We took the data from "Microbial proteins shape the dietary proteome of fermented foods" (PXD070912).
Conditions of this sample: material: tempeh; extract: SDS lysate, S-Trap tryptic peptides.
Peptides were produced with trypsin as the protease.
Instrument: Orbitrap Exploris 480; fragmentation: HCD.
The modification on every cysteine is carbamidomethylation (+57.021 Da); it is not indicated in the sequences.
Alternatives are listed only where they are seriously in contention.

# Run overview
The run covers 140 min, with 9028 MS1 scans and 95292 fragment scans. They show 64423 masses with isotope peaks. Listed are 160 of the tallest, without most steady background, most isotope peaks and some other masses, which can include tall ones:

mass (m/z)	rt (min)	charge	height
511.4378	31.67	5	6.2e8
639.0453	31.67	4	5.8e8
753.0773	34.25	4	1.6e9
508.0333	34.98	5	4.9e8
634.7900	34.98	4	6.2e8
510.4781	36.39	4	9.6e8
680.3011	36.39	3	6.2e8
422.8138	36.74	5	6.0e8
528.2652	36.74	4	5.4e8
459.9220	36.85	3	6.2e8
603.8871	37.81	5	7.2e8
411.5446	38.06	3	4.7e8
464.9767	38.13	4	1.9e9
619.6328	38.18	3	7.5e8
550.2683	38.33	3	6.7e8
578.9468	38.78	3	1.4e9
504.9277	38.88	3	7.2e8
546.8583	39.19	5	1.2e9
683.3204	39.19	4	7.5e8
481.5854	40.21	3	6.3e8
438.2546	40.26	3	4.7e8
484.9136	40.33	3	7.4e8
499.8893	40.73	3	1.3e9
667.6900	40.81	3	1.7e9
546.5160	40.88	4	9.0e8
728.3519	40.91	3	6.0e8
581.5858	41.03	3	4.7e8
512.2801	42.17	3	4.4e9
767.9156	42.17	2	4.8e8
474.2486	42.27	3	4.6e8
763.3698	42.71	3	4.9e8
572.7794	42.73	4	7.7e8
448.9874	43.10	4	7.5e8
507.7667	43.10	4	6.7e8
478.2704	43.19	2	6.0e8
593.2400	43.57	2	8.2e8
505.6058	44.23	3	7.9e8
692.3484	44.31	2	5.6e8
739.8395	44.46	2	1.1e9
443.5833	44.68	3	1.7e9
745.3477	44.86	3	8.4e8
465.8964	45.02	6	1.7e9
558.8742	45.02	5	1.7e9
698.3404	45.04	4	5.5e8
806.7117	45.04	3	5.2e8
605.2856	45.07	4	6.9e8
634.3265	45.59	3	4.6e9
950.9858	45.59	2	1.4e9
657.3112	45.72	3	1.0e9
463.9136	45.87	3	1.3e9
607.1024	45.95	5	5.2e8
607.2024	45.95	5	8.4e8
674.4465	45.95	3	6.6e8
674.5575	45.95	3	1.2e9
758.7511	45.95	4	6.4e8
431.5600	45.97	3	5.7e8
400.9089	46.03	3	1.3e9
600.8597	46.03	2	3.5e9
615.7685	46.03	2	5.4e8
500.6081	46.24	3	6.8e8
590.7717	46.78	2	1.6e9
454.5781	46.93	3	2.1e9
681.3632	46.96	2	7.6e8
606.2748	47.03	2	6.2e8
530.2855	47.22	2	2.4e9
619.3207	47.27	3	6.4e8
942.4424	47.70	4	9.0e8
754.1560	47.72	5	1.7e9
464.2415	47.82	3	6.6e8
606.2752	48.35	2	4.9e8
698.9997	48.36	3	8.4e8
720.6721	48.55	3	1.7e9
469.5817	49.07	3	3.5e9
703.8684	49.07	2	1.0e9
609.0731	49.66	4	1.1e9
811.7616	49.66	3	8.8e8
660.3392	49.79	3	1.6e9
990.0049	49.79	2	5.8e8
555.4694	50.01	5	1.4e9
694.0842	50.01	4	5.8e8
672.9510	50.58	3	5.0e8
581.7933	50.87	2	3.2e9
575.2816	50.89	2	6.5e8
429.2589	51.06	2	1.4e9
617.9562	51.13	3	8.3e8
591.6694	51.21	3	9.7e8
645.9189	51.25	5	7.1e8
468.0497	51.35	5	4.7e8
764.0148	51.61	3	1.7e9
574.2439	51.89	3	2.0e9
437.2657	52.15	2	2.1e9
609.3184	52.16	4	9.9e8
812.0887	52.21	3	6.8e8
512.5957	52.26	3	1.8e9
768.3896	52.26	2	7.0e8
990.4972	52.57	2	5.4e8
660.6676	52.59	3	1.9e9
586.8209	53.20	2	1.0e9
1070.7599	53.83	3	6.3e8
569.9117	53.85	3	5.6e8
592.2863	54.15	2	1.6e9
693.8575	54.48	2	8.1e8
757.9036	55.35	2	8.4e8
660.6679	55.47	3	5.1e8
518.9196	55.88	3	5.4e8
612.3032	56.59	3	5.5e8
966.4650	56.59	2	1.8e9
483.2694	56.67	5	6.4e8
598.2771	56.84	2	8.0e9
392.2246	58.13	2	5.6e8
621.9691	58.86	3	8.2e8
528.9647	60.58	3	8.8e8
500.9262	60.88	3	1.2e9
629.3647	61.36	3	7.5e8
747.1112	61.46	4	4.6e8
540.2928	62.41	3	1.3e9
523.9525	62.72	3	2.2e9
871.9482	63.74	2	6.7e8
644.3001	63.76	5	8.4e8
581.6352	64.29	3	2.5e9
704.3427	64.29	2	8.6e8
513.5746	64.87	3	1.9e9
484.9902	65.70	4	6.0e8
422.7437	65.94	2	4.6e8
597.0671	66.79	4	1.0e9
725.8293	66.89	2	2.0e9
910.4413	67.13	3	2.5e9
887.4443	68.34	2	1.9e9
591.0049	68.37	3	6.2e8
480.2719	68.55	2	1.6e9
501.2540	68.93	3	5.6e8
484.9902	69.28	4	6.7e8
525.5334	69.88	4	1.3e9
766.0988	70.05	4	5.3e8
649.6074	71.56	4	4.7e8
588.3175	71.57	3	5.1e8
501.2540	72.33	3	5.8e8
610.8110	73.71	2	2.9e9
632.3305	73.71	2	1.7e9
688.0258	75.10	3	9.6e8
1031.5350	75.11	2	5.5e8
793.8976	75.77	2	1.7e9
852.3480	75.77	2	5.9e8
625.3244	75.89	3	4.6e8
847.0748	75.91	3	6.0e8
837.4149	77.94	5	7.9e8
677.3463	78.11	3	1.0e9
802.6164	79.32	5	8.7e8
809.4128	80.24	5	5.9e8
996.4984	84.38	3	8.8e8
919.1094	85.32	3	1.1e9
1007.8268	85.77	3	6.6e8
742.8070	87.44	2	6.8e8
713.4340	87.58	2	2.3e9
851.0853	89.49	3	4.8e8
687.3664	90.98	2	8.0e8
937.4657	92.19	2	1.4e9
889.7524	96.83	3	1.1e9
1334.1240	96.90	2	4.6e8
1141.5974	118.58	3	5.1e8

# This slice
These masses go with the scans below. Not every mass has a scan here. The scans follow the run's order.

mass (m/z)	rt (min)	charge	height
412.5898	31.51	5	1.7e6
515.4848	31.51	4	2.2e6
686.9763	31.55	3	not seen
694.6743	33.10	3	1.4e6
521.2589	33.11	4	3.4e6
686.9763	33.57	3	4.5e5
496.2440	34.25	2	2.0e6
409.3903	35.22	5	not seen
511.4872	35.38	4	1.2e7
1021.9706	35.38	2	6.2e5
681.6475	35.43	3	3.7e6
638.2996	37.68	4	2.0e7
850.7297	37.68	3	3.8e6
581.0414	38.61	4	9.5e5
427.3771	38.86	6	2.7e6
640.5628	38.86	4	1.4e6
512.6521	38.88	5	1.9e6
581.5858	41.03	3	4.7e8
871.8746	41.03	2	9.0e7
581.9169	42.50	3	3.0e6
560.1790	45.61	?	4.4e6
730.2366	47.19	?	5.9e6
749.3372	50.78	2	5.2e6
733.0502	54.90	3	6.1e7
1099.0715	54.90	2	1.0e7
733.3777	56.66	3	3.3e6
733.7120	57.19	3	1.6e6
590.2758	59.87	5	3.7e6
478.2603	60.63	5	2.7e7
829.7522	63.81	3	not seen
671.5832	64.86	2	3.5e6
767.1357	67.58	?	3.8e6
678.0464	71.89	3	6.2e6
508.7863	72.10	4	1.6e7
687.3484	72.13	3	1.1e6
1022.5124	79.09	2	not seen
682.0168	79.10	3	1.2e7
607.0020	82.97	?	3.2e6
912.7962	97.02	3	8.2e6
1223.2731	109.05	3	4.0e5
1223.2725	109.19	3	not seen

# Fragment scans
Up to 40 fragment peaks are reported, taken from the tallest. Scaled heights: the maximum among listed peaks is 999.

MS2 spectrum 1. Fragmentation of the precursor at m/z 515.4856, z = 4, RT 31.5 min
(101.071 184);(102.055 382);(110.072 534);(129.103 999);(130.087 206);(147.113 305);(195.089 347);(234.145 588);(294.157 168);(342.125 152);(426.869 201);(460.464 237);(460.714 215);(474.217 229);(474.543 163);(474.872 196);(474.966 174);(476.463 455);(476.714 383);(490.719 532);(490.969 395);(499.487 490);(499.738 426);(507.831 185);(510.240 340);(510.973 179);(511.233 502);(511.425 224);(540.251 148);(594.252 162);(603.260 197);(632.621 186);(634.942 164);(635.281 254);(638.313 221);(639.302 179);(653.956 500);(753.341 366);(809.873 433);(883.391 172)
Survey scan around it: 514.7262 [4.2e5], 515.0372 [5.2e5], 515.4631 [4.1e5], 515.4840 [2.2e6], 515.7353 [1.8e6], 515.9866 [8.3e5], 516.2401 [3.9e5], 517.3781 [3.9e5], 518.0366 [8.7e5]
Candidates:
1. VGHM(ox)PSTKEEGHDFQESK, probability 98%
Marked peaks: 147.113 (y1) | 234.145 (y2) | 638.313 (y5) | 753.341 (y6) | 474.217 (y8 2+) | 603.260 (y10 2+) | 809.873 (y14 2+) | 540.251 (y14 3+) | 883.391 (y15 2+) | 476.463 (y16 4+) | 653.956 (y17 3+) | 490.719 (y17 4+) | 294.157 (b3) | 474.543 (b13 3+) | 130.087 (y1-NH3) | 594.252 (y10-H2O 2+) | 129.103 (a2) | 499.487 (p-CH4SO 4+) | 511.233 (p-NH3 4+) | 195.089 (internal GH) | 342.125 (internal GHM(ox)) | 101.071 (Imm-Q) | 102.055 (Imm-E) | 110.072 (Imm-H) | 476.714 (y16 4+ M+1) | 490.969 (y17 4+ M+1) | 499.738 (p-CH4SO 4+ M+1)

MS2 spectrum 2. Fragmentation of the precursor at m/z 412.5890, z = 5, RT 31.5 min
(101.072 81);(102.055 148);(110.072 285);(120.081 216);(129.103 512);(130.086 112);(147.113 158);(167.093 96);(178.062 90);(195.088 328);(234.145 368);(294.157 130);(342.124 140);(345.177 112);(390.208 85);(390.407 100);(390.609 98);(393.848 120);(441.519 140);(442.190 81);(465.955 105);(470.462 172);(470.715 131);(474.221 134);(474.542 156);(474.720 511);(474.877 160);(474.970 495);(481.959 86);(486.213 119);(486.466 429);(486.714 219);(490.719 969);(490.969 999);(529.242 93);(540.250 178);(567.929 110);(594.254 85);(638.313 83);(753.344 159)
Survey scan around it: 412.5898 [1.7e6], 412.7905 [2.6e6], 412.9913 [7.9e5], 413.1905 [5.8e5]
The same neutral mass as scan 1, at another charge and at about the same time. The peaks in common include that scan's b3, b13 3+, y1, y2, y5, y6, y8 2+ and y14 3+.
Candidates:
1. VGHM(ox)PSTKEEGHDFQESK, probability 65%
2. VGHMPSTKEEGH(ox)DFQESK, probability 15%
3. VGHMP(ox)STKEEGHDFQESK, probability 5%
Marked peaks (top candidate): 147.113 (y1) | 234.145 (y2) | 638.313 (y5) | 753.344 (y6) | 474.221 (y8 2+) | 540.250 (y14 3+) | 294.157 (b3) | 474.542 (b13 3+) | 130.086 (y1-NH3) | 345.177 (y3-H2O) | 594.254 (y10-H2O 2+) | 129.103 (a2) | 342.124 (internal GHM(ox)) | 101.072 (Imm-Q) | 102.055 (Imm-E) | 110.072 (Imm-H) | 120.081 (Imm-F) | 474.877 (b13 3+ M+1)

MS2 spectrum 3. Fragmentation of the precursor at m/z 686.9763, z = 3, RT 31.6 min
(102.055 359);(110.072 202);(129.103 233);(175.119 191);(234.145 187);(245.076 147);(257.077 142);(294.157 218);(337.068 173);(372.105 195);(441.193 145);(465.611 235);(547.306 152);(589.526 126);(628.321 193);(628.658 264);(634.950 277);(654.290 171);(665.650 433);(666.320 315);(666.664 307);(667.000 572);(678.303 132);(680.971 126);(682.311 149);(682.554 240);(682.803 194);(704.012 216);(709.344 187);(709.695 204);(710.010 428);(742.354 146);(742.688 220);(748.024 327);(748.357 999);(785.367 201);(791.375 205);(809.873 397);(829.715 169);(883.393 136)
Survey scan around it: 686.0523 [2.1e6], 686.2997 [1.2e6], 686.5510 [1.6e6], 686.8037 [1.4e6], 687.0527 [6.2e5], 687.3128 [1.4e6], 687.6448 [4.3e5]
Same neutral mass as scan 1, in a different charge state and at about the same time. Shared peaks include that scan's b3, y2, y14 2+ and y15 2+.
Candidates:
1. VGHM(ox)PSTKEEGHDFQESK, probability 60%
2. something unlisted, probability 40%
Marked peaks: 234.145 (y2) | 809.873 (y14 2+) | 883.393 (y15 2+) | 634.950 (y16 3+) | 294.157 (b3) | 441.193 (b4) | 129.103 (a2) | 665.650 (p-CH4SO 3+) | 680.971 (p-H2O 3+) | 102.055 (Imm-E) | 110.072 (Imm-H)

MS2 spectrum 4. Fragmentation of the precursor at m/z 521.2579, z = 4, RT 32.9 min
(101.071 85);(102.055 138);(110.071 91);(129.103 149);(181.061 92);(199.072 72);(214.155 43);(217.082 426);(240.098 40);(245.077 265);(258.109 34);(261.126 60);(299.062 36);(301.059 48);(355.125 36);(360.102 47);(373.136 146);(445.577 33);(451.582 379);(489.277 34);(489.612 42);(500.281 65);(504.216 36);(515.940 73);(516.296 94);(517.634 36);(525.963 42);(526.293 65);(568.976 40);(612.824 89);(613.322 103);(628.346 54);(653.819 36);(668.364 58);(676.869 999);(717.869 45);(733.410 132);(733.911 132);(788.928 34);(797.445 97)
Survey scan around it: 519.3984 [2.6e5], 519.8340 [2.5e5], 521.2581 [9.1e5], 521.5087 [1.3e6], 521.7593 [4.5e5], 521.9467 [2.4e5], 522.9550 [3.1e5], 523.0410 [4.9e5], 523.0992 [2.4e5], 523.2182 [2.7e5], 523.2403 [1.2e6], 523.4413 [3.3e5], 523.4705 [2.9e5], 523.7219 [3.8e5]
Candidates:
1. DEDEQIPSHPPRRPSHGK, probability 90%
Marked peaks: 516.296 (y9 2+) | 628.346 (y11 2+) | 676.869 (y12 2+) | 451.582 (y12 3+) | 733.410 (y13 2+) | 489.277 (y13 3+) | 797.445 (y14 2+) | 613.322 (y16 3+) | 245.077 (b2) | 360.102 (b3) | 129.103 (y1-H2O) | 668.364 (y12-NH3 2+) | 788.928 (y14-NH3 2+) | 217.082 (a2) | 240.098 (internal EQ-H2O) | 258.109 (internal EQ) | 355.125 (internal DEQ-H2O) | 373.136 (internal DEQ) | 101.071 (Imm-Q) | 102.055 (Imm-E) | 110.071 (Imm-H) | 489.612 (y13 3+ M+1) | 733.911 (y13 2+ M+1)

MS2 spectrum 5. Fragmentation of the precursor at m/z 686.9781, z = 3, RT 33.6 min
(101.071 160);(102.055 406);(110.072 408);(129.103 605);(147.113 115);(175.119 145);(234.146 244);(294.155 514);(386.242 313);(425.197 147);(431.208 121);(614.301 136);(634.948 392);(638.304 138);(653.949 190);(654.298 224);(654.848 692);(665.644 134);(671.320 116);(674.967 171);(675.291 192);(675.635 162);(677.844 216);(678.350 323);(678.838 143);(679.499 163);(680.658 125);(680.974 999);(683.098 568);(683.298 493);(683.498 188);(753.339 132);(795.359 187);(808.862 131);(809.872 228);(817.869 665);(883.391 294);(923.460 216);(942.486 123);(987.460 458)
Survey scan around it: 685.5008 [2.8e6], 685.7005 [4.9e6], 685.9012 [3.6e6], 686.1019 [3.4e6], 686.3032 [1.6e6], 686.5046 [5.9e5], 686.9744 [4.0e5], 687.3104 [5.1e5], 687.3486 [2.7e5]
Same neutral mass as scan 1, at another charge, but 2 min later. A modification may sit on another residue here, which would move the fragments between the two sites. Shared peaks include scan 1's b3, y1, y2, y6 and y15 2+.
Candidates:
1. VGHMPSTKEEGH(ox)DFQESK, probability 55%
2. VGHMP(ox)STKEEGHDFQESK, probability 35%
3. something unlisted, probability 10%
Marked peaks (top candidate): 147.113 (y1) | 234.146 (y2) | 753.339 (y6) | 817.869 (y14 2+) | 883.391 (y15 2+) | 634.948 (y16 3+) | 294.155 (b3) | 425.197 (b4) | 808.862 (y14-H2O 2+) | 129.103 (a2) | 680.974 (p-H2O 3+) | 101.071 (Imm-Q) | 102.055 (Imm-E) | 110.072 (Imm-H)

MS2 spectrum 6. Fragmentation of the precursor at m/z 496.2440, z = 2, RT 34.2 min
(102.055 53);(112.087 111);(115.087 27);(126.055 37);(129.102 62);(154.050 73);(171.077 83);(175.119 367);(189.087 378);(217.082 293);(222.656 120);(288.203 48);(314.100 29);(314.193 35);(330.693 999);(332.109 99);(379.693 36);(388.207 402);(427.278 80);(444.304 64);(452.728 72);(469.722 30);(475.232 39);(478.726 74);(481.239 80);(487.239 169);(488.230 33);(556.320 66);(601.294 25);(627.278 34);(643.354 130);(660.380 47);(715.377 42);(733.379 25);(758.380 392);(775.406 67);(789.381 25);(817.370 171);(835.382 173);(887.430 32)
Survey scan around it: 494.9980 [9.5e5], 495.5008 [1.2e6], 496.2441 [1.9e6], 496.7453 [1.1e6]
Candidates:
1. SEDSELRR, probability 99%
Marked peaks: 175.119 (y1) | 444.304 (y3) | 660.380 (y5) | 330.693 (y5 2+) | 775.406 (y6) | 388.207 (y6 2+) | 452.728 (y7 2+) | 217.082 (b2) | 332.109 (b3) | 817.370 (b7) | 314.193 (y2-NH3) | 427.278 (y3-NH3) | 556.320 (y4-NH3) | 643.354 (y5-NH3) | 758.380 (y6-NH3) | 379.693 (y6-NH3 2+) | 887.430 (y7-NH3) | 314.100 (b3-H2O) | 189.087 (a2) | 487.239 (p-H2O 2+) | 102.055 (Imm-E) | 112.087 (Imm-R-NH3)

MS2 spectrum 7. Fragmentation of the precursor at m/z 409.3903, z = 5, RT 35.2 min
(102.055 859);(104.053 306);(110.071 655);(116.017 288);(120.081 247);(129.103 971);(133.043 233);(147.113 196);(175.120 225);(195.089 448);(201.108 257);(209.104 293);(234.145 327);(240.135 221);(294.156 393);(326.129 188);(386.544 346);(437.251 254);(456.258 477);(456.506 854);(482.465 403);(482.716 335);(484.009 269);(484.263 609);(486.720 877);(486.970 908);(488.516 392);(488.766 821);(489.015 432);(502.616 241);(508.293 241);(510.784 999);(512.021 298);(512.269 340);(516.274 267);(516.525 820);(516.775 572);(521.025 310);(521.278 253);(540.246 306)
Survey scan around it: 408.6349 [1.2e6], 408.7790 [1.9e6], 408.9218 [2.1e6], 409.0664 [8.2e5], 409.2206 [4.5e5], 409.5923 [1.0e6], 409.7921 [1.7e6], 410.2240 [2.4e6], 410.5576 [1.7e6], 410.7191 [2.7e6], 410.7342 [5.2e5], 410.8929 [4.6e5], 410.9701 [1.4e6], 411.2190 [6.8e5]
Compared with scan 1, the neutral mass is about 16.00 Da lighter. Shared peaks include that scan's b3, y1, y2 and y14 3+.
Candidates:
1. VGHMPSTKEEGHDFQESK, probability 60%
2. something unlisted, probability 40%
Marked peaks: 147.113 (y1) | 234.145 (y2) | 540.246 (y14 3+) | 294.156 (b3) | 129.103 (a2) | 102.055 (Imm-E) | 104.053 (Imm-M) | 110.071 (Imm-H) | 120.081 (Imm-F)

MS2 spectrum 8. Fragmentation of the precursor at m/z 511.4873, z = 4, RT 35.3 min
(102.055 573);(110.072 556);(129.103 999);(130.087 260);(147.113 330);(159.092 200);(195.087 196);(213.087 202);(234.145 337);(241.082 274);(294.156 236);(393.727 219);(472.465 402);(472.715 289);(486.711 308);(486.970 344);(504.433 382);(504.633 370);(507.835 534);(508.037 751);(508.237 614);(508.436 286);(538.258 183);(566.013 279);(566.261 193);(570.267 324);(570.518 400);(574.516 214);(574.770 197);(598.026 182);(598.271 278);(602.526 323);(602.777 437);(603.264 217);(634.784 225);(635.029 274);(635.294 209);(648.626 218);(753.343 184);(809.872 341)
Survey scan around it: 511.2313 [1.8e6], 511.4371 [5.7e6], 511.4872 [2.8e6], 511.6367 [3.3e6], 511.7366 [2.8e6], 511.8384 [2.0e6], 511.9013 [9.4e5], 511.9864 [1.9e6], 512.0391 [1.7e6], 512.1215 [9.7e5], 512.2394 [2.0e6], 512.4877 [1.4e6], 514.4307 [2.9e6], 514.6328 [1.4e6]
Compared with scan 1, the neutral mass is about 15.99 Da lighter. Recurring here: that scan's b3, y1, y2, y6, y10 2+ and y14 2+. Moved by the same mass, divided by the ion's charge: that scan's y16 4+ to 472.465, y17 3+ to 648.626.
Candidates:
1. VGHMPSTKEEGHDFQESK, probability 90%
Marked peaks: 147.113 (y1) | 234.145 (y2) | 753.343 (y6) | 603.264 (y10 2+) | 809.872 (y14 2+) | 472.465 (y16 4+) | 648.626 (y17 3+) | 294.156 (b3) | 130.087 (y1-NH3) | 129.103 (a2) | 102.055 (Imm-E) | 110.072 (Imm-H) | 472.715 (y16 4+ M+1)

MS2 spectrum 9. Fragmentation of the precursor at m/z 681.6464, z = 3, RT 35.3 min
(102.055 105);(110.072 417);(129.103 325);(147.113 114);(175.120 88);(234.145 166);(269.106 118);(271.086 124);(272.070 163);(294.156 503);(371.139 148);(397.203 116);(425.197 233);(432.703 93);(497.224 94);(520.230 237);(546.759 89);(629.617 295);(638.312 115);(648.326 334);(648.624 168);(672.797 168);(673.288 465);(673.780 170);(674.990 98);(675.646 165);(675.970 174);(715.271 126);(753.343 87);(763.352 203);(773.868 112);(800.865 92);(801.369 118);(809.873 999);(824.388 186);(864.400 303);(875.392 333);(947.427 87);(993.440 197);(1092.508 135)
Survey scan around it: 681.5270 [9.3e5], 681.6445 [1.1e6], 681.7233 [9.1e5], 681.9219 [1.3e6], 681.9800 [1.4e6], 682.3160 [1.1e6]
The same neutral mass as scan 8, at another charge and at about the same time. Recurring here: that scan's b3, y1, y2, y6, y14 2+ and y17 3+.
Candidates:
1. VGHMPSTKEEGHDFQESK, probability 90%
Marked peaks: 147.113 (y1) | 234.145 (y2) | 638.312 (y5) | 753.343 (y6) | 947.427 (y8) | 809.873 (y14 2+) | 875.392 (y15 2+) | 629.617 (y16 3+) | 648.624 (y17 3+) | 294.156 (b3) | 425.197 (b4) | 800.865 (y14-H2O 2+) | 129.103 (a2) | 397.203 (a4) | 675.646 (p-H2O 3+) | 675.970 (p-NH3 3+) | 269.106 (internal HM) | 102.055 (Imm-E) | 110.072 (Imm-H) | 801.369 (y14-H2O 2+ M+1)

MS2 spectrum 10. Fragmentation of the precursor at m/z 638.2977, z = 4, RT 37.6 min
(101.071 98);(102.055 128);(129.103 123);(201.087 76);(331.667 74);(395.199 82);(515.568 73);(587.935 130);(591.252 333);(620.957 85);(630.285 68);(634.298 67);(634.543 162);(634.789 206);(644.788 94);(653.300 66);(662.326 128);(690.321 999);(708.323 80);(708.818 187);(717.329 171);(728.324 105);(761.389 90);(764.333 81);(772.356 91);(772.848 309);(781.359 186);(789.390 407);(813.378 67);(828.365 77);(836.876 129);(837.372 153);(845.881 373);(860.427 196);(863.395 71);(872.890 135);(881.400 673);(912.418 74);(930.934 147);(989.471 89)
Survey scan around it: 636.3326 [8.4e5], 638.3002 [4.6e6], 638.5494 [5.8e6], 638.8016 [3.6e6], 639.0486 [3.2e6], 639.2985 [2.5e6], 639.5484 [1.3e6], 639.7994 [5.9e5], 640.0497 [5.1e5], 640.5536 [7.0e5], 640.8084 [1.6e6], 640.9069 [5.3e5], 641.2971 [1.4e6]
Candidates:
1. DRDFGVVAEQQQQHHQEDQQK, probability 90%
Marked peaks: 912.418 (y7) | 653.300 (y10 2+) | 717.329 (y11 2+) | 781.359 (y12 2+) | 845.881 (y13 2+) | 881.400 (y14 2+) | 587.935 (y14 3+) | 930.934 (y15 2+) | 620.957 (y15 3+) | 591.252 (b5) | 690.321 (b6) | 789.390 (b7) | 395.199 (b7 2+) | 860.427 (b8) | 989.471 (b9) | 129.103 (y1-H2O) | 644.788 (y10-NH3 2+) | 708.323 (y11-H2O 2+) | 708.818 (y11-NH3 2+) | 772.848 (y12-NH3 2+) | 836.876 (y13-H2O 2+) | 837.372 (y13-NH3 2+) | 872.890 (y14-NH3 2+) | 772.356 (b7-NH3) | 662.326 (a6) | 201.087 (internal AE) | 101.071 (Imm-Q) | 102.055 (Imm-E)

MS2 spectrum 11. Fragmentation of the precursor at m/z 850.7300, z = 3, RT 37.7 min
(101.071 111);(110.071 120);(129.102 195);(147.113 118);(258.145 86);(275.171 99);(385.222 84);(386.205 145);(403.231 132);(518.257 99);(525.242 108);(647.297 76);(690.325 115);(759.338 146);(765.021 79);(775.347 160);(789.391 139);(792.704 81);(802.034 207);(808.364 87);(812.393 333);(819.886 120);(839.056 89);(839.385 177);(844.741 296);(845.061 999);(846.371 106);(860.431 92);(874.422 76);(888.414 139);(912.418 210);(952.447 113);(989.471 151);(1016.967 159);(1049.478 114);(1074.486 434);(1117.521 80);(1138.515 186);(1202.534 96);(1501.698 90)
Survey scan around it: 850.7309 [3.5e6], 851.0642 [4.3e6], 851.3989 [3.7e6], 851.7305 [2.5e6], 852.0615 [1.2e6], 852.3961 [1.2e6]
The same neutral mass as scan 10, at another charge and at about the same time. Shared peaks include that scan's b6, b7, b8, b9 and y7.
Candidates:
1. DRDFGVVAEQQQQHHQEDQQK, probability 99%
Marked peaks: 147.113 (y1) | 275.171 (y2) | 403.231 (y3) | 518.257 (y4) | 647.297 (y5) | 912.418 (y7) | 1049.478 (y8) | 525.242 (y8 2+) | 812.393 (y20 3+) | 690.325 (b6) | 789.391 (b7) | 860.431 (b8) | 989.471 (b9) | 1117.521 (b10) | 1501.698 (b13) | 819.886 (b14 2+) | 888.414 (b15 2+) | 952.447 (b16 2+) | 1016.967 (b17 2+) | 1074.486 (b18 2+) | 1138.515 (b19 2+) | 1202.534 (b20 2+) | 129.102 (y1-H2O) | 258.145 (y2-NH3) | 385.222 (y3-H2O) | 386.205 (y3-NH3) | 845.061 (p-NH3 3+) | 101.071 (Imm-Q) | 110.071 (Imm-H)

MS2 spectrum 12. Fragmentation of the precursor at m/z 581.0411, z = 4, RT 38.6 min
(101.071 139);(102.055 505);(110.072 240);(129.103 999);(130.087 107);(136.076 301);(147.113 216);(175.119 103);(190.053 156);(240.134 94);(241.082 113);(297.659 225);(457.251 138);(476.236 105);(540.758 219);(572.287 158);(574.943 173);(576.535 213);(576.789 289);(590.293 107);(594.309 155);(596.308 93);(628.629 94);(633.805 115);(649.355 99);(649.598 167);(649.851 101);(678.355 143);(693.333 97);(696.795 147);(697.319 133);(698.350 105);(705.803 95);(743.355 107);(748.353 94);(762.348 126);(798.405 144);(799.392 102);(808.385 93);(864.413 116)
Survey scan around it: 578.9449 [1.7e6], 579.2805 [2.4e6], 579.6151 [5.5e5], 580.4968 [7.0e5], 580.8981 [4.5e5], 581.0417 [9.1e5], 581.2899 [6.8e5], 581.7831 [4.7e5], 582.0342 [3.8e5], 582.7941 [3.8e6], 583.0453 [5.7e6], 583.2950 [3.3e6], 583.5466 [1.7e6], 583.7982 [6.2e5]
Candidates:
1. RNSVHLEDEVSKETSGDYKK, probability 99%
Marked peaks: 147.113 (y1) | 798.405 (y7) | 743.355 (y13 2+) | 864.413 (y15 2+) | 457.251 (b4) | 594.309 (b5) | 297.659 (b5 2+) | 476.236 (b8 2+) | 540.758 (b9 2+) | 590.293 (b10 2+) | 633.805 (b11 2+) | 628.629 (b17 3+) | 129.103 (y1-H2O) | 130.087 (y1-NH3) | 576.535 (p-H2O 4+) | 576.789 (p-NH3 4+) | 102.055 (Imm-E) | 110.072 (Imm-H) | 136.076 (Imm-Y)

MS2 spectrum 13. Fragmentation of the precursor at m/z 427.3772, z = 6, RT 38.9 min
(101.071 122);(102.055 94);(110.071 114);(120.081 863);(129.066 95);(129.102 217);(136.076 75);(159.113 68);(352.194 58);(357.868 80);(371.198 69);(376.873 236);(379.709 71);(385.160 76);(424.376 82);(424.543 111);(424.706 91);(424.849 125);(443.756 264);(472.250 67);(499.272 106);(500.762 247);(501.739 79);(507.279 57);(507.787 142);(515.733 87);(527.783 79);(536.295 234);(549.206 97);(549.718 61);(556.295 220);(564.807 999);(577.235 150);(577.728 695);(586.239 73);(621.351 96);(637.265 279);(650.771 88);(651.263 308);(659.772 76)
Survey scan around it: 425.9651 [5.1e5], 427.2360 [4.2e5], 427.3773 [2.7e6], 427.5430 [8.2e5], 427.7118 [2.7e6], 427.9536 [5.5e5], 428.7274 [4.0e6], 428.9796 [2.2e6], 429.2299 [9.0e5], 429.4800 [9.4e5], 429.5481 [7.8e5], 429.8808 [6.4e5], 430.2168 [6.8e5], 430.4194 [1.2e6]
Candidates:
1. QCAHVCRSDGFIGGQCRGPLRK, probability 90%
Marked peaks: 443.756 (y7 2+) | 507.787 (y8 2+) | 536.295 (y9 2+) | 357.868 (y9 3+) | 564.807 (y10 2+) | 376.873 (y10 3+) | 621.351 (y11 2+) | 586.239 (b10 2+) | 659.772 (b11 2+) | 129.102 (y1-H2O) | 499.272 (y8-NH3 2+) | 527.783 (y9-NH3 2+) | 556.295 (y10-NH3 2+) | 577.235 (b10-H2O 2+) | 577.728 (b10-NH3 2+) | 650.771 (b11-H2O 2+) | 651.263 (b11-NH3 2+) | 101.071 (a1) | 424.376 (p-H2O 6+) | 424.543 (p-NH3 6+) | 110.071 (Imm-H) | 120.081 (Imm-F) | 424.706 (p-NH3 6+ M+1)

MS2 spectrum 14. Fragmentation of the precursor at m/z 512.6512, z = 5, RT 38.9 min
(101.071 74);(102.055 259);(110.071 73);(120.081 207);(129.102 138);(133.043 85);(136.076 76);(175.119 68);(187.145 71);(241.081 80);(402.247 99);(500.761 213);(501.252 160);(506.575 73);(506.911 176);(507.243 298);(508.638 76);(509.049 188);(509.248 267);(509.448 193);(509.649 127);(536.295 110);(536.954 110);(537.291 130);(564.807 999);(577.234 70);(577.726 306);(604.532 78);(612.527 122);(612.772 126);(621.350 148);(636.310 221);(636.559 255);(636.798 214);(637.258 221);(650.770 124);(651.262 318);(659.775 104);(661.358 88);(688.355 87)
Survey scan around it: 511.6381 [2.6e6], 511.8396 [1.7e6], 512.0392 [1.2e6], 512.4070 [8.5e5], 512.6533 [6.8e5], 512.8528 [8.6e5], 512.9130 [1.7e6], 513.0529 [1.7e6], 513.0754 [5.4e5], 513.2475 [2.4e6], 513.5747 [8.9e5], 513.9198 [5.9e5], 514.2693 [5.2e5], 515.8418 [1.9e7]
Same neutral mass as scan 13, at another charge and at about the same time. The peaks in common include scan 13's b11 2+, y9 2+, y10 2+ and y11 2+.
Candidates:
1. QCAHVCRSDGFIGGQCRGPLRK, probability 60%
2. something unlisted, probability 40%
Marked peaks: 536.295 (y9 2+) | 564.807 (y10 2+) | 621.350 (y11 2+) | 688.355 (y18 3+) | 659.775 (b11 2+) | 129.102 (y1-H2O) | 577.234 (b10-H2O 2+) | 577.726 (b10-NH3 2+) | 650.770 (b11-H2O 2+) | 651.262 (b11-NH3 2+) | 101.071 (a1) | 509.049 (p-H2O 5+) | 509.248 (p-NH3 5+) | 110.071 (Imm-H) | 120.081 (Imm-F) | 133.043 (Imm-C(cam)) | 509.448 (p-NH3 5+ M+1) | 509.649 (p-NH3 5+ M+2)

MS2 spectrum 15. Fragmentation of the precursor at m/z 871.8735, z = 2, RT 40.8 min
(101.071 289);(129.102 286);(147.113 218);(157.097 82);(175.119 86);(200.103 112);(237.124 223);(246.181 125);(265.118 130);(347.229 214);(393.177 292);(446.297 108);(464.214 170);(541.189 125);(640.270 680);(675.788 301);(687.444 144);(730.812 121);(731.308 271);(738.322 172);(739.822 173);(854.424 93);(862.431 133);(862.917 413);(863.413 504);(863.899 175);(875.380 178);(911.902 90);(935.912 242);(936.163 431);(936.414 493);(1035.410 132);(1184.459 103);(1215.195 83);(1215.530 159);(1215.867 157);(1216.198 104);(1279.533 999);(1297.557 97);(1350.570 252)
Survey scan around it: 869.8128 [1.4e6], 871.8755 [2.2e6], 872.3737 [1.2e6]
Candidates:
1. TYQAPFCHSTQCSR, probability 99%
Marked peaks: 175.119 (y1) | 738.322 (y6) | 875.380 (y7) | 1035.410 (y8) | 1279.533 (y10) | 640.270 (y10 2+) | 1350.570 (y11) | 675.788 (y11 2+) | 739.822 (y12 2+) | 265.118 (b2) | 393.177 (b3) | 464.214 (b4) | 730.812 (y12-H2O 2+) | 731.308 (y12-NH3 2+) | 237.124 (a2) | 200.103 (internal QA) | 101.071 (Imm-Q)

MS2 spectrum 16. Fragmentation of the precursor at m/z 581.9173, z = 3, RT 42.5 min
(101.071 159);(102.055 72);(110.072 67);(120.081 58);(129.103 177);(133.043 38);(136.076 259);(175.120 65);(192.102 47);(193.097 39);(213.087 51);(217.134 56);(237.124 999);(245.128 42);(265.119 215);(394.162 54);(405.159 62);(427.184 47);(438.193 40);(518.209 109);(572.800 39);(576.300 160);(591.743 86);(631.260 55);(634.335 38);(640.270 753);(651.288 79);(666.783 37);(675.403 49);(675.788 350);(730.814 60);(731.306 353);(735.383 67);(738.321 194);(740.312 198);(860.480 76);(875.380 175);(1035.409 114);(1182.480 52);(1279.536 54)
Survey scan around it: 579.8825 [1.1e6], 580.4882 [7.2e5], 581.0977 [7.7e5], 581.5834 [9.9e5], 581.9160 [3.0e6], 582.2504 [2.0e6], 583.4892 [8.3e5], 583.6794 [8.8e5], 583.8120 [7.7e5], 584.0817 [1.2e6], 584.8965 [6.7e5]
Against scan 15, this peptide measures about 1.00 Da heavier. The peaks in common include that scan's b2, y1, y6, y7, y8, y10, y10 2+ and y11 2+. Shifted by that mass, divided by the ion's charge: scan 15's y12 2+ to 740.312.
Candidates:
1. TYQ(deam)APFCHSTQCSR, probability 95%
Marked peaks: 175.120 (y1) | 651.288 (y5) | 738.321 (y6) | 875.380 (y7) | 438.193 (y7 2+) | 1035.409 (y8) | 518.209 (y8 2+) | 1182.480 (y9) | 591.743 (y9 2+) | 1279.536 (y10) | 640.270 (y10 2+) | 675.788 (y11 2+) | 740.312 (y12 2+) | 265.119 (b2) | 394.162 (b3) | 245.128 (y2-NH3) | 405.159 (y3-NH3) | 631.260 (y10-H2O 2+) | 666.783 (y11-H2O 2+) | 731.306 (y12-H2O 2+) | 237.124 (a2) | 101.071 (Imm-Q) | 110.072 (Imm-H) | 120.081 (Imm-F) | 133.043 (Imm-C(cam)) | 136.076 (Imm-Y)

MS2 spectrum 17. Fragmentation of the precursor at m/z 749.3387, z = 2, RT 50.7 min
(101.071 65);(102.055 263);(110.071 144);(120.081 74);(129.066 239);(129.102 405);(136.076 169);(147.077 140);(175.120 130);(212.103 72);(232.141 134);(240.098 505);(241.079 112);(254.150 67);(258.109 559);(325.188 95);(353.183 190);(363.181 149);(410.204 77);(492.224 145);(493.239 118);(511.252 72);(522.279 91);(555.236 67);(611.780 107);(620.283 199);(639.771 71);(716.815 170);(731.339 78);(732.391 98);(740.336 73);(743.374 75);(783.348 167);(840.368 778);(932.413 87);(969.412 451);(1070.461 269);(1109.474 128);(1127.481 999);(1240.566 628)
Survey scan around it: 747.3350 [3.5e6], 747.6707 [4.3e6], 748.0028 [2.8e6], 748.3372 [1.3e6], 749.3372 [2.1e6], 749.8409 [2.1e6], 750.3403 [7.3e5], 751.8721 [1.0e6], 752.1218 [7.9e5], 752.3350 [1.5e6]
Candidates:
1. EQLGTEGYQEMGR, probability 99%
Marked peaks: 175.120 (y1) | 232.141 (y2) | 363.181 (y3) | 492.224 (y4) | 620.283 (y5) | 783.348 (y6) | 840.368 (y7) | 969.412 (y8) | 1070.461 (y9) | 1127.481 (y10) | 1240.566 (y11) | 258.109 (b2) | 1109.474 (y10-H2O) | 555.236 (y10-H2O 2+) | 611.780 (y11-H2O 2+) | 240.098 (b2-H2O) | 241.079 (b2-NH3) | 353.183 (b3-H2O) | 410.204 (b4-H2O) | 511.252 (b5-H2O) | 102.055 (a1) | 740.336 (p-H2O 2+) | 101.071 (Imm-Q) | 136.076 (Imm-Y)

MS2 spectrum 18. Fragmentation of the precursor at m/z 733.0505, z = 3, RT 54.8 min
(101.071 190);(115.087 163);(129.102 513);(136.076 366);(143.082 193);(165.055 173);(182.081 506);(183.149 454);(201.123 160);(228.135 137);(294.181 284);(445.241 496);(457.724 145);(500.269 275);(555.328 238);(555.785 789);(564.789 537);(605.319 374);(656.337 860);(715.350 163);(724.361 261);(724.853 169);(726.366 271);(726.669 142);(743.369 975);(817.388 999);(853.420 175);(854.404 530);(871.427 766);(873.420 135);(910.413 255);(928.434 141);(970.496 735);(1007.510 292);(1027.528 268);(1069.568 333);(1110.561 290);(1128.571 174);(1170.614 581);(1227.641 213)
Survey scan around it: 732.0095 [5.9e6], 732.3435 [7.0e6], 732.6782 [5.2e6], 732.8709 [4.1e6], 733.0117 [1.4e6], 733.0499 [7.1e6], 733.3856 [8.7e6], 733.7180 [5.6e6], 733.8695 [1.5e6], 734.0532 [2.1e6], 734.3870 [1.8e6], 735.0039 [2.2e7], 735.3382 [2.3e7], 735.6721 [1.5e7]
Candidates:
1. AALGKDTCPITVVQSPNPNSK, probability 99%
Marked peaks: 445.241 (y4) | 656.337 (y6) | 743.369 (y7) | 871.427 (y8) | 970.496 (y9) | 1069.568 (y10) | 1170.614 (y11) | 143.082 (b2) | 817.388 (b8) | 457.724 (b9 2+) | 1027.528 (b10) | 1128.571 (b11) | 564.789 (b11 2+) | 1227.641 (b12) | 129.102 (y1-H2O) | 853.420 (y8-H2O) | 854.404 (y8-NH3) | 1110.561 (b11-H2O) | 555.785 (b11-H2O 2+) | 605.319 (b12-H2O 2+) | 115.087 (a2) | 201.123 (internal TV) | 228.135 (internal VQ) | 101.071 (Imm-Q)

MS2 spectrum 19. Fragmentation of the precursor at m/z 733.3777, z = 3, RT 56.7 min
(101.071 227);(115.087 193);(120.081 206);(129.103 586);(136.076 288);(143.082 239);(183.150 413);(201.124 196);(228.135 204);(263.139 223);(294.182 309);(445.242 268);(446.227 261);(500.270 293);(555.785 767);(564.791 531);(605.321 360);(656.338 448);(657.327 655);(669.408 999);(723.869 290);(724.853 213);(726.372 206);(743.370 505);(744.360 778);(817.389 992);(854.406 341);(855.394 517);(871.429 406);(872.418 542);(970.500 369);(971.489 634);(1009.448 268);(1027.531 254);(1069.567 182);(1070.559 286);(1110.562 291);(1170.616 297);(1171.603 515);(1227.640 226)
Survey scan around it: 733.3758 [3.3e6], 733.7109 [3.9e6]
Candidates:
1. AALGKDTCPITVVQSPN(deam)PNSK, probability 45%
2. AALGKDTCPITVVQSPNPN(deam)SK, probability 30%
3. something unlisted, probability 25%
Marked peaks (top candidate): 445.242 (y4) | 657.327 (y6) | 744.360 (y7) | 872.418 (y8) | 971.489 (y9) | 1070.559 (y10) | 1171.603 (y11) | 143.082 (b2) | 817.389 (b8) | 1027.531 (b10) | 564.791 (b11 2+) | 1227.640 (b12) | 129.103 (y1-H2O) | 854.406 (y8-H2O) | 855.394 (y8-NH3) | 1110.562 (b11-H2O) | 555.785 (b11-H2O 2+) | 605.321 (b12-H2O 2+) | 115.087 (a2) | 201.124 (internal TV) | 228.135 (internal VQ) | 101.071 (Imm-Q)

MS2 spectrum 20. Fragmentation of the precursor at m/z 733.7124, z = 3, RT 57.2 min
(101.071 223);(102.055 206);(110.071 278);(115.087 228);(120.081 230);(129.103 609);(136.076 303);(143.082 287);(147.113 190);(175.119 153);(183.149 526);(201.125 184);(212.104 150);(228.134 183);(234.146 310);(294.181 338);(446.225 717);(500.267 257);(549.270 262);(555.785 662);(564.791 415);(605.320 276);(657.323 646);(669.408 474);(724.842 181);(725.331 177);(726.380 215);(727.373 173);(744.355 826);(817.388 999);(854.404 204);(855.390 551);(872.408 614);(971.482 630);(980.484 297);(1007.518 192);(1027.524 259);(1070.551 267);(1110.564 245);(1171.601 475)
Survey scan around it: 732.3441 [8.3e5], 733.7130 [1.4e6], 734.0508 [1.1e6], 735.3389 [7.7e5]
Candidates:
1. AALGKDTCPITVVQSPNPN(deam)SK picked at isotope +1, probability 90%
Marked peaks: 147.113 (y1) | 234.146 (y2) | 446.225 (y4) | 657.323 (y6) | 744.355 (y7) | 872.408 (y8) | 971.482 (y9) | 1070.551 (y10) | 1171.601 (y11) | 143.082 (b2) | 817.388 (b8) | 1027.524 (b10) | 564.791 (b11 2+) | 129.103 (y1-H2O) | 854.404 (y8-H2O) | 855.390 (y8-NH3) | 1110.564 (b11-H2O) | 555.785 (b11-H2O 2+) | 605.320 (b12-H2O 2+) | 115.087 (a2) | 727.373 (p-H2O 3+) | 201.125 (internal TV) | 212.104 (internal PN) | 228.134 (internal VQ) | 101.071 (Imm-Q)

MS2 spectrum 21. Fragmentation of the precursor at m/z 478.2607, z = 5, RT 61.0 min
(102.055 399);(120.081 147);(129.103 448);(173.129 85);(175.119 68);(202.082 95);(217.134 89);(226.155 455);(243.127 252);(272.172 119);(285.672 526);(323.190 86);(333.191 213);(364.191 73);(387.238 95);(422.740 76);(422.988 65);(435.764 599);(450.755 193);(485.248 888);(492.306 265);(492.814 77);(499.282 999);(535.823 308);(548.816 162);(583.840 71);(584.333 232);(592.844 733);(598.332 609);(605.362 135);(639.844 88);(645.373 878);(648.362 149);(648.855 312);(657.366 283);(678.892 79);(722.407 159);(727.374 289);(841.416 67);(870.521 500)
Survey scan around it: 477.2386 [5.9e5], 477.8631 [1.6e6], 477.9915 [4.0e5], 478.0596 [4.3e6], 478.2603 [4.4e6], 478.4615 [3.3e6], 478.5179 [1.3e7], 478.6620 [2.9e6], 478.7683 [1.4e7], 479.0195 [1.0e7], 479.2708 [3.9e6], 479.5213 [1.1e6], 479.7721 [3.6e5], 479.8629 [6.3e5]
Candidates: no confident match

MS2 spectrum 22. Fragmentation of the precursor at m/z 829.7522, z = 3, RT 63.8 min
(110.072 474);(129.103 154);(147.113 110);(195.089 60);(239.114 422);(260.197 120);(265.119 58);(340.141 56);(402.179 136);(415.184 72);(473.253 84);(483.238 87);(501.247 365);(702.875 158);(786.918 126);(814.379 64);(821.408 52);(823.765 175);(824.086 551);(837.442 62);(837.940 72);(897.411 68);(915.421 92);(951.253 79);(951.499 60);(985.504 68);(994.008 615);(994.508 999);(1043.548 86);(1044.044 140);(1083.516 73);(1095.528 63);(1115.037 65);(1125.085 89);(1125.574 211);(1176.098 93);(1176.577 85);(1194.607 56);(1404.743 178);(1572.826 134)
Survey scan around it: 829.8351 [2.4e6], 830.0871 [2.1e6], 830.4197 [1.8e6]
Candidates:
1. HTYVPSETPAPLVEYREEELK, probability 99%
Marked peaks: 147.113 (y1) | 260.197 (y2) | 1095.528 (y8) | 1194.607 (y9) | 1404.743 (y11) | 702.875 (y11 2+) | 1572.826 (y13) | 786.918 (y13 2+) | 837.442 (y14 2+) | 994.008 (y17 2+) | 1043.548 (y18 2+) | 1125.085 (y19 2+) | 239.114 (b2) | 402.179 (b3) | 501.247 (b4) | 814.379 (b7) | 915.421 (b8) | 1083.516 (b10) | 129.103 (y1-H2O) | 483.238 (b4-H2O) | 897.411 (b8-H2O) | 473.253 (a4) | 824.086 (p-NH3 3+) | 265.119 (internal TY) | 415.184 (internal PSET) | 110.072 (Imm-H) | 837.940 (y14 2+ M+1) | 994.508 (y17 2+ M+1) | 1044.044 (y18 2+ M+1)

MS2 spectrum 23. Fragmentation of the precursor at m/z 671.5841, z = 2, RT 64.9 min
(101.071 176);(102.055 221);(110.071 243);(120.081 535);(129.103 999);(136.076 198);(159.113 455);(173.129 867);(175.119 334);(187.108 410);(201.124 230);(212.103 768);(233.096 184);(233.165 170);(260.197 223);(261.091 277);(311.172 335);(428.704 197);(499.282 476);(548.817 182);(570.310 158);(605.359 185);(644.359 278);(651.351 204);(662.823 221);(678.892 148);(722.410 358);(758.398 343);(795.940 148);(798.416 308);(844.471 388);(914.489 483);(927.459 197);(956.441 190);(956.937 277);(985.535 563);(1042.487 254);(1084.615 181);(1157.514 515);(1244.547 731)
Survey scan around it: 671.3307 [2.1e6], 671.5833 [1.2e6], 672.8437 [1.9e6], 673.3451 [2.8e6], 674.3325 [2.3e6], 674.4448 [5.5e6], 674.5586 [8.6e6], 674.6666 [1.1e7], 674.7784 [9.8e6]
Candidates: not identified

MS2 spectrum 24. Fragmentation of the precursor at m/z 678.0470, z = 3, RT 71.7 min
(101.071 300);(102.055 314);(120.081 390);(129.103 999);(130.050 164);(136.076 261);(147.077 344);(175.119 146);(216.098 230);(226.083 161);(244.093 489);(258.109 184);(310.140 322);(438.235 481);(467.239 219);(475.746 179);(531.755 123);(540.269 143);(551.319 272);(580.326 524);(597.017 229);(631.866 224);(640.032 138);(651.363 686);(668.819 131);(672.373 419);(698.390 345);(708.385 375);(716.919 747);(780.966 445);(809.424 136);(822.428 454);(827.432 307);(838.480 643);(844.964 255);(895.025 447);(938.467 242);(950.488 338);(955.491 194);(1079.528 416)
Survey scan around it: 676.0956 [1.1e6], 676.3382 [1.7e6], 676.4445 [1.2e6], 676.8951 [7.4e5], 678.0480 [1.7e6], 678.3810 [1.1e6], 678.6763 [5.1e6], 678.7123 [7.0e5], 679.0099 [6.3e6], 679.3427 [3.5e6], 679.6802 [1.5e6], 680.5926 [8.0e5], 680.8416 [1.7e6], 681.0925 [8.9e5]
Candidates:
1. NELDKGIGTIISSPYRIR, probability 90%
Marked peaks: 175.119 (y1) | 631.866 (y11 2+) | 716.919 (y13 2+) | 780.966 (y14 2+) | 838.480 (y15 2+) | 895.025 (y16 2+) | 597.017 (y16 3+) | 640.032 (y17 3+) | 244.093 (b2) | 827.432 (b8) | 226.083 (b2-H2O) | 809.424 (b8-H2O) | 216.098 (a2) | 672.373 (p-NH3 3+) | 102.055 (Imm-E) | 136.076 (Imm-Y)

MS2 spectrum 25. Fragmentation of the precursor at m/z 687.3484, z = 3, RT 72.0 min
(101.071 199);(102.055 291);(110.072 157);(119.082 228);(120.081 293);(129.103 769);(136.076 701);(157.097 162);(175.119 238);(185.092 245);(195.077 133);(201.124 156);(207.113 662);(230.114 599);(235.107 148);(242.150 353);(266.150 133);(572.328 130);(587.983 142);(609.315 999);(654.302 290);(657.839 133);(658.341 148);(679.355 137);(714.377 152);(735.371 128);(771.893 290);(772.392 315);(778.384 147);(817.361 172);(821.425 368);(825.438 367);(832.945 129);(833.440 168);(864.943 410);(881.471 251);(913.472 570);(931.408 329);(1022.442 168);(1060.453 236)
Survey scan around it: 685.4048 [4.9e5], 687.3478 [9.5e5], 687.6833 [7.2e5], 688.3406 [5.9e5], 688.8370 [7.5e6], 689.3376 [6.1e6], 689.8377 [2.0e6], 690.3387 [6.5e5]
Candidates:
1. AYPSVDLVM(ox)DKPNGPVWR, probability 90%
Marked peaks: 175.119 (y1) | 825.438 (y7) | 657.839 (y11 2+) | 714.377 (y12 2+) | 771.893 (y13 2+) | 821.425 (y14 2+) | 864.943 (y15 2+) | 913.472 (y16 2+) | 609.315 (y16 3+) | 235.107 (b2) | 832.945 (y15-CH4SO 2+) | 881.471 (y16-CH4SO 2+) | 207.113 (a2) | 136.076 (Imm-Y) | 658.341 (y11 2+ M+1) | 772.392 (y13 2+ M+1) | 833.440 (y15-CH4SO 2+ M+1)

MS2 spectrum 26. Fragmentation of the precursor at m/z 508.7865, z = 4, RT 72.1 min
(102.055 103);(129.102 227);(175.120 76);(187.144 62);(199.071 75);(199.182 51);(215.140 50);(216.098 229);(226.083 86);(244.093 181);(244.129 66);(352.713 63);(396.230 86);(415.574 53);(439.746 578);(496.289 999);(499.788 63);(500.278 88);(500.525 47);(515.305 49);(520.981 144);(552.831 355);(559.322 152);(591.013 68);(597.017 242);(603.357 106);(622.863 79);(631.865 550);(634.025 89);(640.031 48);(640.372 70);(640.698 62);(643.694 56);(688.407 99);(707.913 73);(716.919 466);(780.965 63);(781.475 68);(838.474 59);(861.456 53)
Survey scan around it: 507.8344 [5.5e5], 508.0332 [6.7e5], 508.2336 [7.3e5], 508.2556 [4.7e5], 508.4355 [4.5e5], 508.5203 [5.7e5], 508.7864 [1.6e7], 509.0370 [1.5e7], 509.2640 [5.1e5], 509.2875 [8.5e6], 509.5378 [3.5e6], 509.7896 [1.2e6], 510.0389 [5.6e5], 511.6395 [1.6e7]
The same neutral mass as scan 24, in a different charge state and at about the same time. Shared peaks include scan 24's b2, y1, y11 2+, y13 2+, y14 2+, y15 2+, y16 3+ and y17 3+.
Candidates:
1. NELDKGIGTIISSPYRIR, probability 99%
Marked peaks: 175.120 (y1) | 352.713 (y5 2+) | 396.230 (y6 2+) | 439.746 (y7 2+) | 496.289 (y8 2+) | 552.831 (y9 2+) | 603.357 (y10 2+) | 631.865 (y11 2+) | 688.407 (y12 2+) | 716.919 (y13 2+) | 780.965 (y14 2+) | 520.981 (y14 3+) | 838.474 (y15 2+) | 559.322 (y15 3+) | 597.017 (y16 3+) | 640.031 (y17 3+) | 244.093 (b2) | 861.456 (y7-NH3) | 622.863 (y11-H2O 2+) | 707.913 (y13-H2O 2+) | 226.083 (b2-H2O) | 216.098 (a2) | 187.144 (internal TI-CO) | 215.140 (internal TI) | 244.129 (internal DK) | 102.055 (Imm-E)

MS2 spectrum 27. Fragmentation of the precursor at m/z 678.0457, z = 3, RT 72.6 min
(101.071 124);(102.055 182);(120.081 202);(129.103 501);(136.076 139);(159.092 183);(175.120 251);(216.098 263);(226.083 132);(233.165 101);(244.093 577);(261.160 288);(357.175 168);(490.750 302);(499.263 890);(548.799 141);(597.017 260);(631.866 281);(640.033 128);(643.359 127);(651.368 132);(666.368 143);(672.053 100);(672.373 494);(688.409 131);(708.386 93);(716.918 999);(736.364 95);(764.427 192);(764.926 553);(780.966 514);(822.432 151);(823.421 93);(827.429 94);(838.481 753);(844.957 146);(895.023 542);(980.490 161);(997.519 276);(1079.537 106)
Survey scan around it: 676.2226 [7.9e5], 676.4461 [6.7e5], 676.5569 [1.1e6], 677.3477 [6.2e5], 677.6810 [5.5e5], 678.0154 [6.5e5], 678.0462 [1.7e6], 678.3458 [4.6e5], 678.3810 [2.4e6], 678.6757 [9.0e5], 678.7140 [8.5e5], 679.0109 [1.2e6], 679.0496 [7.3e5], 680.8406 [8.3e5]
The same neutral mass as scan 26, at another charge and at about the same time. Recurring here: that scan's y1, y11 2+, y12 2+, y13 2+, y14 2+, y15 2+, y16 3+ and y17 3+.
Candidates:
1. NELDKGIGTIISSPYRIR, probability 90%
Marked peaks: 175.120 (y1) | 631.866 (y11 2+) | 688.409 (y12 2+) | 716.918 (y13 2+) | 780.966 (y14 2+) | 838.481 (y15 2+) | 895.023 (y16 2+) | 597.017 (y16 3+) | 640.033 (y17 3+) | 244.093 (b2) | 357.175 (b3) | 827.429 (b8) | 226.083 (b2-H2O) | 216.098 (a2) | 672.373 (p-NH3 3+) | 102.055 (Imm-E) | 136.076 (Imm-Y)

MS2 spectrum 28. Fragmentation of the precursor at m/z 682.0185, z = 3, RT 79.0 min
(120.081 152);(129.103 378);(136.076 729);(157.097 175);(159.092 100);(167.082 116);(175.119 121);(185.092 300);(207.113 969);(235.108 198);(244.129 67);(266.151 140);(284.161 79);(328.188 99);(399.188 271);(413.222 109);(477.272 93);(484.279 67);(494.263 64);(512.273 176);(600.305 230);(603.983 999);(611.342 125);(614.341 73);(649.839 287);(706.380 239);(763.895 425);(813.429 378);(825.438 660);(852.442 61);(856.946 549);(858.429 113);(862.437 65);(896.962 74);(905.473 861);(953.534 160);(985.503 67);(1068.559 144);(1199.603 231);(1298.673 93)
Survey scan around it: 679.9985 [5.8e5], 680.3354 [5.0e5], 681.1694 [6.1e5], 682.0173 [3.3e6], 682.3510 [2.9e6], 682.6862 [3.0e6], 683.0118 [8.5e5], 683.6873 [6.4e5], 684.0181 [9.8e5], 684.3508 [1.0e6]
Compared with scan 25, this peptide measures about 15.99 Da lighter. Shared peaks include scan 25's b2, y1 and y7. Shifted by that mass, divided by the ion's charge: that scan's y11 2+ to 649.839, y12 2+ to 706.380, y13 2+ to 763.895, y14 2+ to 813.429, y15 2+ to 856.946.
Candidates:
1. AYPSVDLVMDKPNGPVWR, probability 99%
Marked peaks: 175.119 (y1) | 614.341 (y5) | 825.438 (y7) | 413.222 (y7 2+) | 953.534 (y8) | 477.272 (y8 2+) | 1068.559 (y9) | 1199.603 (y10) | 600.305 (y10 2+) | 1298.673 (y11) | 649.839 (y11 2+) | 706.380 (y12 2+) | 763.895 (y13 2+) | 813.429 (y14 2+) | 856.946 (y15 2+) | 905.473 (y16 2+) | 603.983 (y16 3+) | 235.108 (b2) | 896.962 (y16-NH3 2+) | 207.113 (a2) | 157.097 (internal PS-CO) | 167.082 (internal PS-H2O) | 185.092 (internal PS) | 244.129 (internal DK) | 266.151 (internal PSV-H2O) | 284.161 (internal PSV) | 328.188 (internal VDL) | 399.188 (internal PSVD) | 512.273 (internal PSVDL) | 611.342 (internal PSVDLV) | 136.076 (Imm-Y) | 159.092 (Imm-W)

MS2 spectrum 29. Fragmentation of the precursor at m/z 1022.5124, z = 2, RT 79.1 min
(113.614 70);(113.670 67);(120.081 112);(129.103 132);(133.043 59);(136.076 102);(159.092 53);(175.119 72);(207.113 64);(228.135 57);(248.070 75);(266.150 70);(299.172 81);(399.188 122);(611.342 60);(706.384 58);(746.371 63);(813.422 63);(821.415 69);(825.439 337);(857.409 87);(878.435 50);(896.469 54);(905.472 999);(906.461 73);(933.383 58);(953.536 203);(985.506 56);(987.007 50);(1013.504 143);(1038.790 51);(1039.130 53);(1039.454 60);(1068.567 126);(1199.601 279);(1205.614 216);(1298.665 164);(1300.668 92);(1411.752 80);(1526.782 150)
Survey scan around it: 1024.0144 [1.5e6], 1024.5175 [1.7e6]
Same neutral mass as scan 28, at another charge and at about the same time. Recurring here: scan 28's y7, y8, y9, y10, y11, y12 2+, y14 2+ and y16 2+.
Candidates:
1. AYPSVDLVMDKPNGPVWR, probability 90%
Marked peaks: 175.119 (y1) | 825.439 (y7) | 953.536 (y8) | 1068.567 (y9) | 1199.601 (y10) | 1298.665 (y11) | 1411.752 (y12) | 706.384 (y12 2+) | 1526.782 (y13) | 813.422 (y14 2+) | 905.472 (y16 2+) | 987.007 (y17 2+) | 746.371 (b7) | 896.469 (y16-H2O 2+) | 207.113 (a2) | 1013.504 (p-H2O 2+) | 399.188 (internal PSVD) | 611.342 (internal PSVDLV) | 136.076 (Imm-Y) | 159.092 (Imm-W)

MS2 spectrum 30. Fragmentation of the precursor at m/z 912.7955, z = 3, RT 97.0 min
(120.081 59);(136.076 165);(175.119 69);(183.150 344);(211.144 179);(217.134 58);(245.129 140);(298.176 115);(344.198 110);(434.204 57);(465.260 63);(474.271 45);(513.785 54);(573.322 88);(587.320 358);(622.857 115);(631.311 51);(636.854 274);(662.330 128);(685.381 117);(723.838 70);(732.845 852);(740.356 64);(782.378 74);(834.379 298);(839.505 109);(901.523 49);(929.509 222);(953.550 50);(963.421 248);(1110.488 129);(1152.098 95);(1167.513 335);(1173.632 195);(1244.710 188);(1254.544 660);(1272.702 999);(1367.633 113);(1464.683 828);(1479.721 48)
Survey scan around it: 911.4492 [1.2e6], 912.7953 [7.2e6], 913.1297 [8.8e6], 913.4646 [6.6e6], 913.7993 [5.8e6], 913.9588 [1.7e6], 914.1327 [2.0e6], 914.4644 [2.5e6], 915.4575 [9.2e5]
Candidates:
1. VGYNPDK(ac)IPFVPISGFEGDNMIER, probability 80%
2. (ac)-VGYNPDKIPFVPISGFEGDNMIER, probability 10%
Marked peaks (top candidate): 175.119 (y1) | 662.330 (y5) | 834.379 (y7) | 963.421 (y8) | 1110.488 (y9) | 1167.513 (y10) | 1254.544 (y11) | 1367.633 (y12) | 1464.683 (y13) | 732.845 (y13 2+) | 782.378 (y14 2+) | 434.204 (b4) | 723.838 (y13-H2O 2+) | 183.150 (internal IP-CO) | 211.144 (internal IP) | 217.134 (internal PF-CO) | 245.129 (internal PF) | 298.176 (internal PIS) | 344.198 (internal PFV) | 631.311 (internal PISGFE) | 120.081 (Imm-F) | 136.076 (Imm-Y)

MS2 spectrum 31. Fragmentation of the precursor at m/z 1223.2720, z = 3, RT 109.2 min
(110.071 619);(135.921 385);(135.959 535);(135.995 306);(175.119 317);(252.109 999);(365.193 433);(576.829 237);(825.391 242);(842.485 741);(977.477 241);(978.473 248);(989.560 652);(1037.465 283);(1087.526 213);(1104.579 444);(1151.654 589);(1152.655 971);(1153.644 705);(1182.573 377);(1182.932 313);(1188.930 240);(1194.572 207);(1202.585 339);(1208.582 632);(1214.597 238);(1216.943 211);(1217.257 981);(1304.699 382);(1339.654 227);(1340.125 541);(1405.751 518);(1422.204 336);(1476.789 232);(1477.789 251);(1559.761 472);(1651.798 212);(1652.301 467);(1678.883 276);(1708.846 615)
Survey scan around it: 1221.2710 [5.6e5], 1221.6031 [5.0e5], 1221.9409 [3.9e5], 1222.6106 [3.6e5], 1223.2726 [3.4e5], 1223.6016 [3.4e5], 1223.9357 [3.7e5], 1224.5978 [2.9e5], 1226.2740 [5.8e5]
Candidates:
1. HNIGQTSSPDIYHPQAGSVTTATSLDFPALSWLR, probability 40%
2. something unlisted, probability 60%
Marked peaks: 175.119 (y1) | 842.485 (y7) | 989.560 (y8) | 1104.579 (y9) | 1304.699 (y11) | 1405.751 (y12) | 1476.789 (y13) | 1678.883 (y15) | 1422.204 (y26 2+) | 1559.761 (y29 2+) | 1652.301 (y31 2+) | 1708.846 (y32 2+) | 252.109 (b2) | 365.193 (b3) | 825.391 (b8) | 1037.465 (b10) | 1182.573 (b23 2+) | 1340.125 (b26 2+) | 1087.526 (b21-H2O 2+) | 1217.257 (p-H2O 3+) | 110.071 (Imm-H) | 1477.789 (y13 M+1)

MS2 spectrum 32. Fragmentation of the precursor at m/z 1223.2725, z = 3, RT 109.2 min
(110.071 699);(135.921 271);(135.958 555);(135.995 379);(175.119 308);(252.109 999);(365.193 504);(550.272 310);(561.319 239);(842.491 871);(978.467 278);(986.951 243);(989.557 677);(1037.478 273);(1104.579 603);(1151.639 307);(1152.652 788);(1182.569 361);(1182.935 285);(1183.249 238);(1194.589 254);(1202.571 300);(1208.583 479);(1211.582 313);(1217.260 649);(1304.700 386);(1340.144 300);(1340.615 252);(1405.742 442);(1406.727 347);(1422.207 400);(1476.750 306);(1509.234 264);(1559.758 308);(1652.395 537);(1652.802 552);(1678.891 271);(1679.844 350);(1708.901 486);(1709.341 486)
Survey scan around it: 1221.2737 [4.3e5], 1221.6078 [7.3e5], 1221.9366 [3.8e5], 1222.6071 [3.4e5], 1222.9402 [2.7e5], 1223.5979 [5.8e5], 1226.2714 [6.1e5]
Candidates:
1. HNIGQTSSPDIYHPQAGSVTTATSLDFPALSWLR, probability 40%
2. something unlisted, probability 60%
Marked peaks: 175.119 (y1) | 561.319 (y4) | 842.491 (y7) | 989.557 (y8) | 1104.579 (y9) | 1304.700 (y11) | 1405.742 (y12) | 1678.891 (y15) | 1422.207 (y26 2+) | 1509.234 (y28 2+) | 1559.758 (y29 2+) | 252.109 (b2) | 365.193 (b3) | 550.272 (b5) | 1037.478 (b10) | 1182.569 (b23 2+) | 1340.144 (b26 2+) | 986.951 (b19-NH3 2+) | 1217.260 (p-H2O 3+) | 110.071 (Imm-H)

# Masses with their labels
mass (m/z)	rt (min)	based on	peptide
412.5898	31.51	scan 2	VGHM(ox)PSTKEEGHDFQESK (site uncertain)
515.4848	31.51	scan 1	VGHM(ox)PSTKEEGHDFQESK
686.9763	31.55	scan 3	VGHM(ox)PSTKEEGHDFQESK (uncertain)
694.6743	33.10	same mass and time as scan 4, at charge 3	DEDEQIPSHPPRRPSHGK
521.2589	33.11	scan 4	DEDEQIPSHPPRRPSHGK
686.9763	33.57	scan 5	VGHMPSTKEEGH(ox)DFQESK (site uncertain)
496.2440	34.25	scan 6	SEDSELRR
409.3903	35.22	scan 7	VGHMPSTKEEGHDFQESK (uncertain)
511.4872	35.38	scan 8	VGHMPSTKEEGHDFQESK
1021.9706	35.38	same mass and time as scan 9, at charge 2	VGHMPSTKEEGHDFQESK
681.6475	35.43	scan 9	VGHMPSTKEEGHDFQESK
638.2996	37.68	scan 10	DRDFGVVAEQQQQHHQEDQQK
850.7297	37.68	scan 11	DRDFGVVAEQQQQHHQEDQQK
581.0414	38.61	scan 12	RNSVHLEDEVSKETSGDYKK
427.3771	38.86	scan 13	QCAHVCRSDGFIGGQCRGPLRK
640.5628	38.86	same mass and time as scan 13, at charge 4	QCAHVCRSDGFIGGQCRGPLRK
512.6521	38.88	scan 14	QCAHVCRSDGFIGGQCRGPLRK (uncertain)
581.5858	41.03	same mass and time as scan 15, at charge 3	TYQAPFCHSTQCSR
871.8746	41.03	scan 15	TYQAPFCHSTQCSR
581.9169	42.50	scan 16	TYQ(deam)APFCHSTQCSR
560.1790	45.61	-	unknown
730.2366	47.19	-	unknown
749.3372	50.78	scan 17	EQLGTEGYQEMGR
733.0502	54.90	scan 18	AALGKDTCPITVVQSPNPNSK
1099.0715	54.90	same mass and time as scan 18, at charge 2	AALGKDTCPITVVQSPNPNSK
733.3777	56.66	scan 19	AALGKDTCPITVVQSPN(deam)PNSK (only a guess)
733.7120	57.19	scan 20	AALGKDTCPITVVQSPNPN(deam)SK picked at isotope +1
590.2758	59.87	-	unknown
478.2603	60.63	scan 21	unknown
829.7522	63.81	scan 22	HTYVPSETPAPLVEYREEELK
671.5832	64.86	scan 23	unknown
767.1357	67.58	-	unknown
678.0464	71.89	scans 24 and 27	NELDKGIGTIISSPYRIR
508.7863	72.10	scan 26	NELDKGIGTIISSPYRIR
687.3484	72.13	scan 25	AYPSVDLVM(ox)DKPNGPVWR
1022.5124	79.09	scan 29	AYPSVDLVMDKPNGPVWR
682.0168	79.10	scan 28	AYPSVDLVMDKPNGPVWR
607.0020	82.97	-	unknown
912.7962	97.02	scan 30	VGYNPDK(ac)IPFVPISGFEGDNMIER (site uncertain)
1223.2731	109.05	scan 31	HNIGQTSSPDIYHPQAGSVTTATSLDFPALSWLR (only a guess)
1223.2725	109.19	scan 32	HNIGQTSSPDIYHPQAGSVTTATSLDFPALSWLR (only a guess)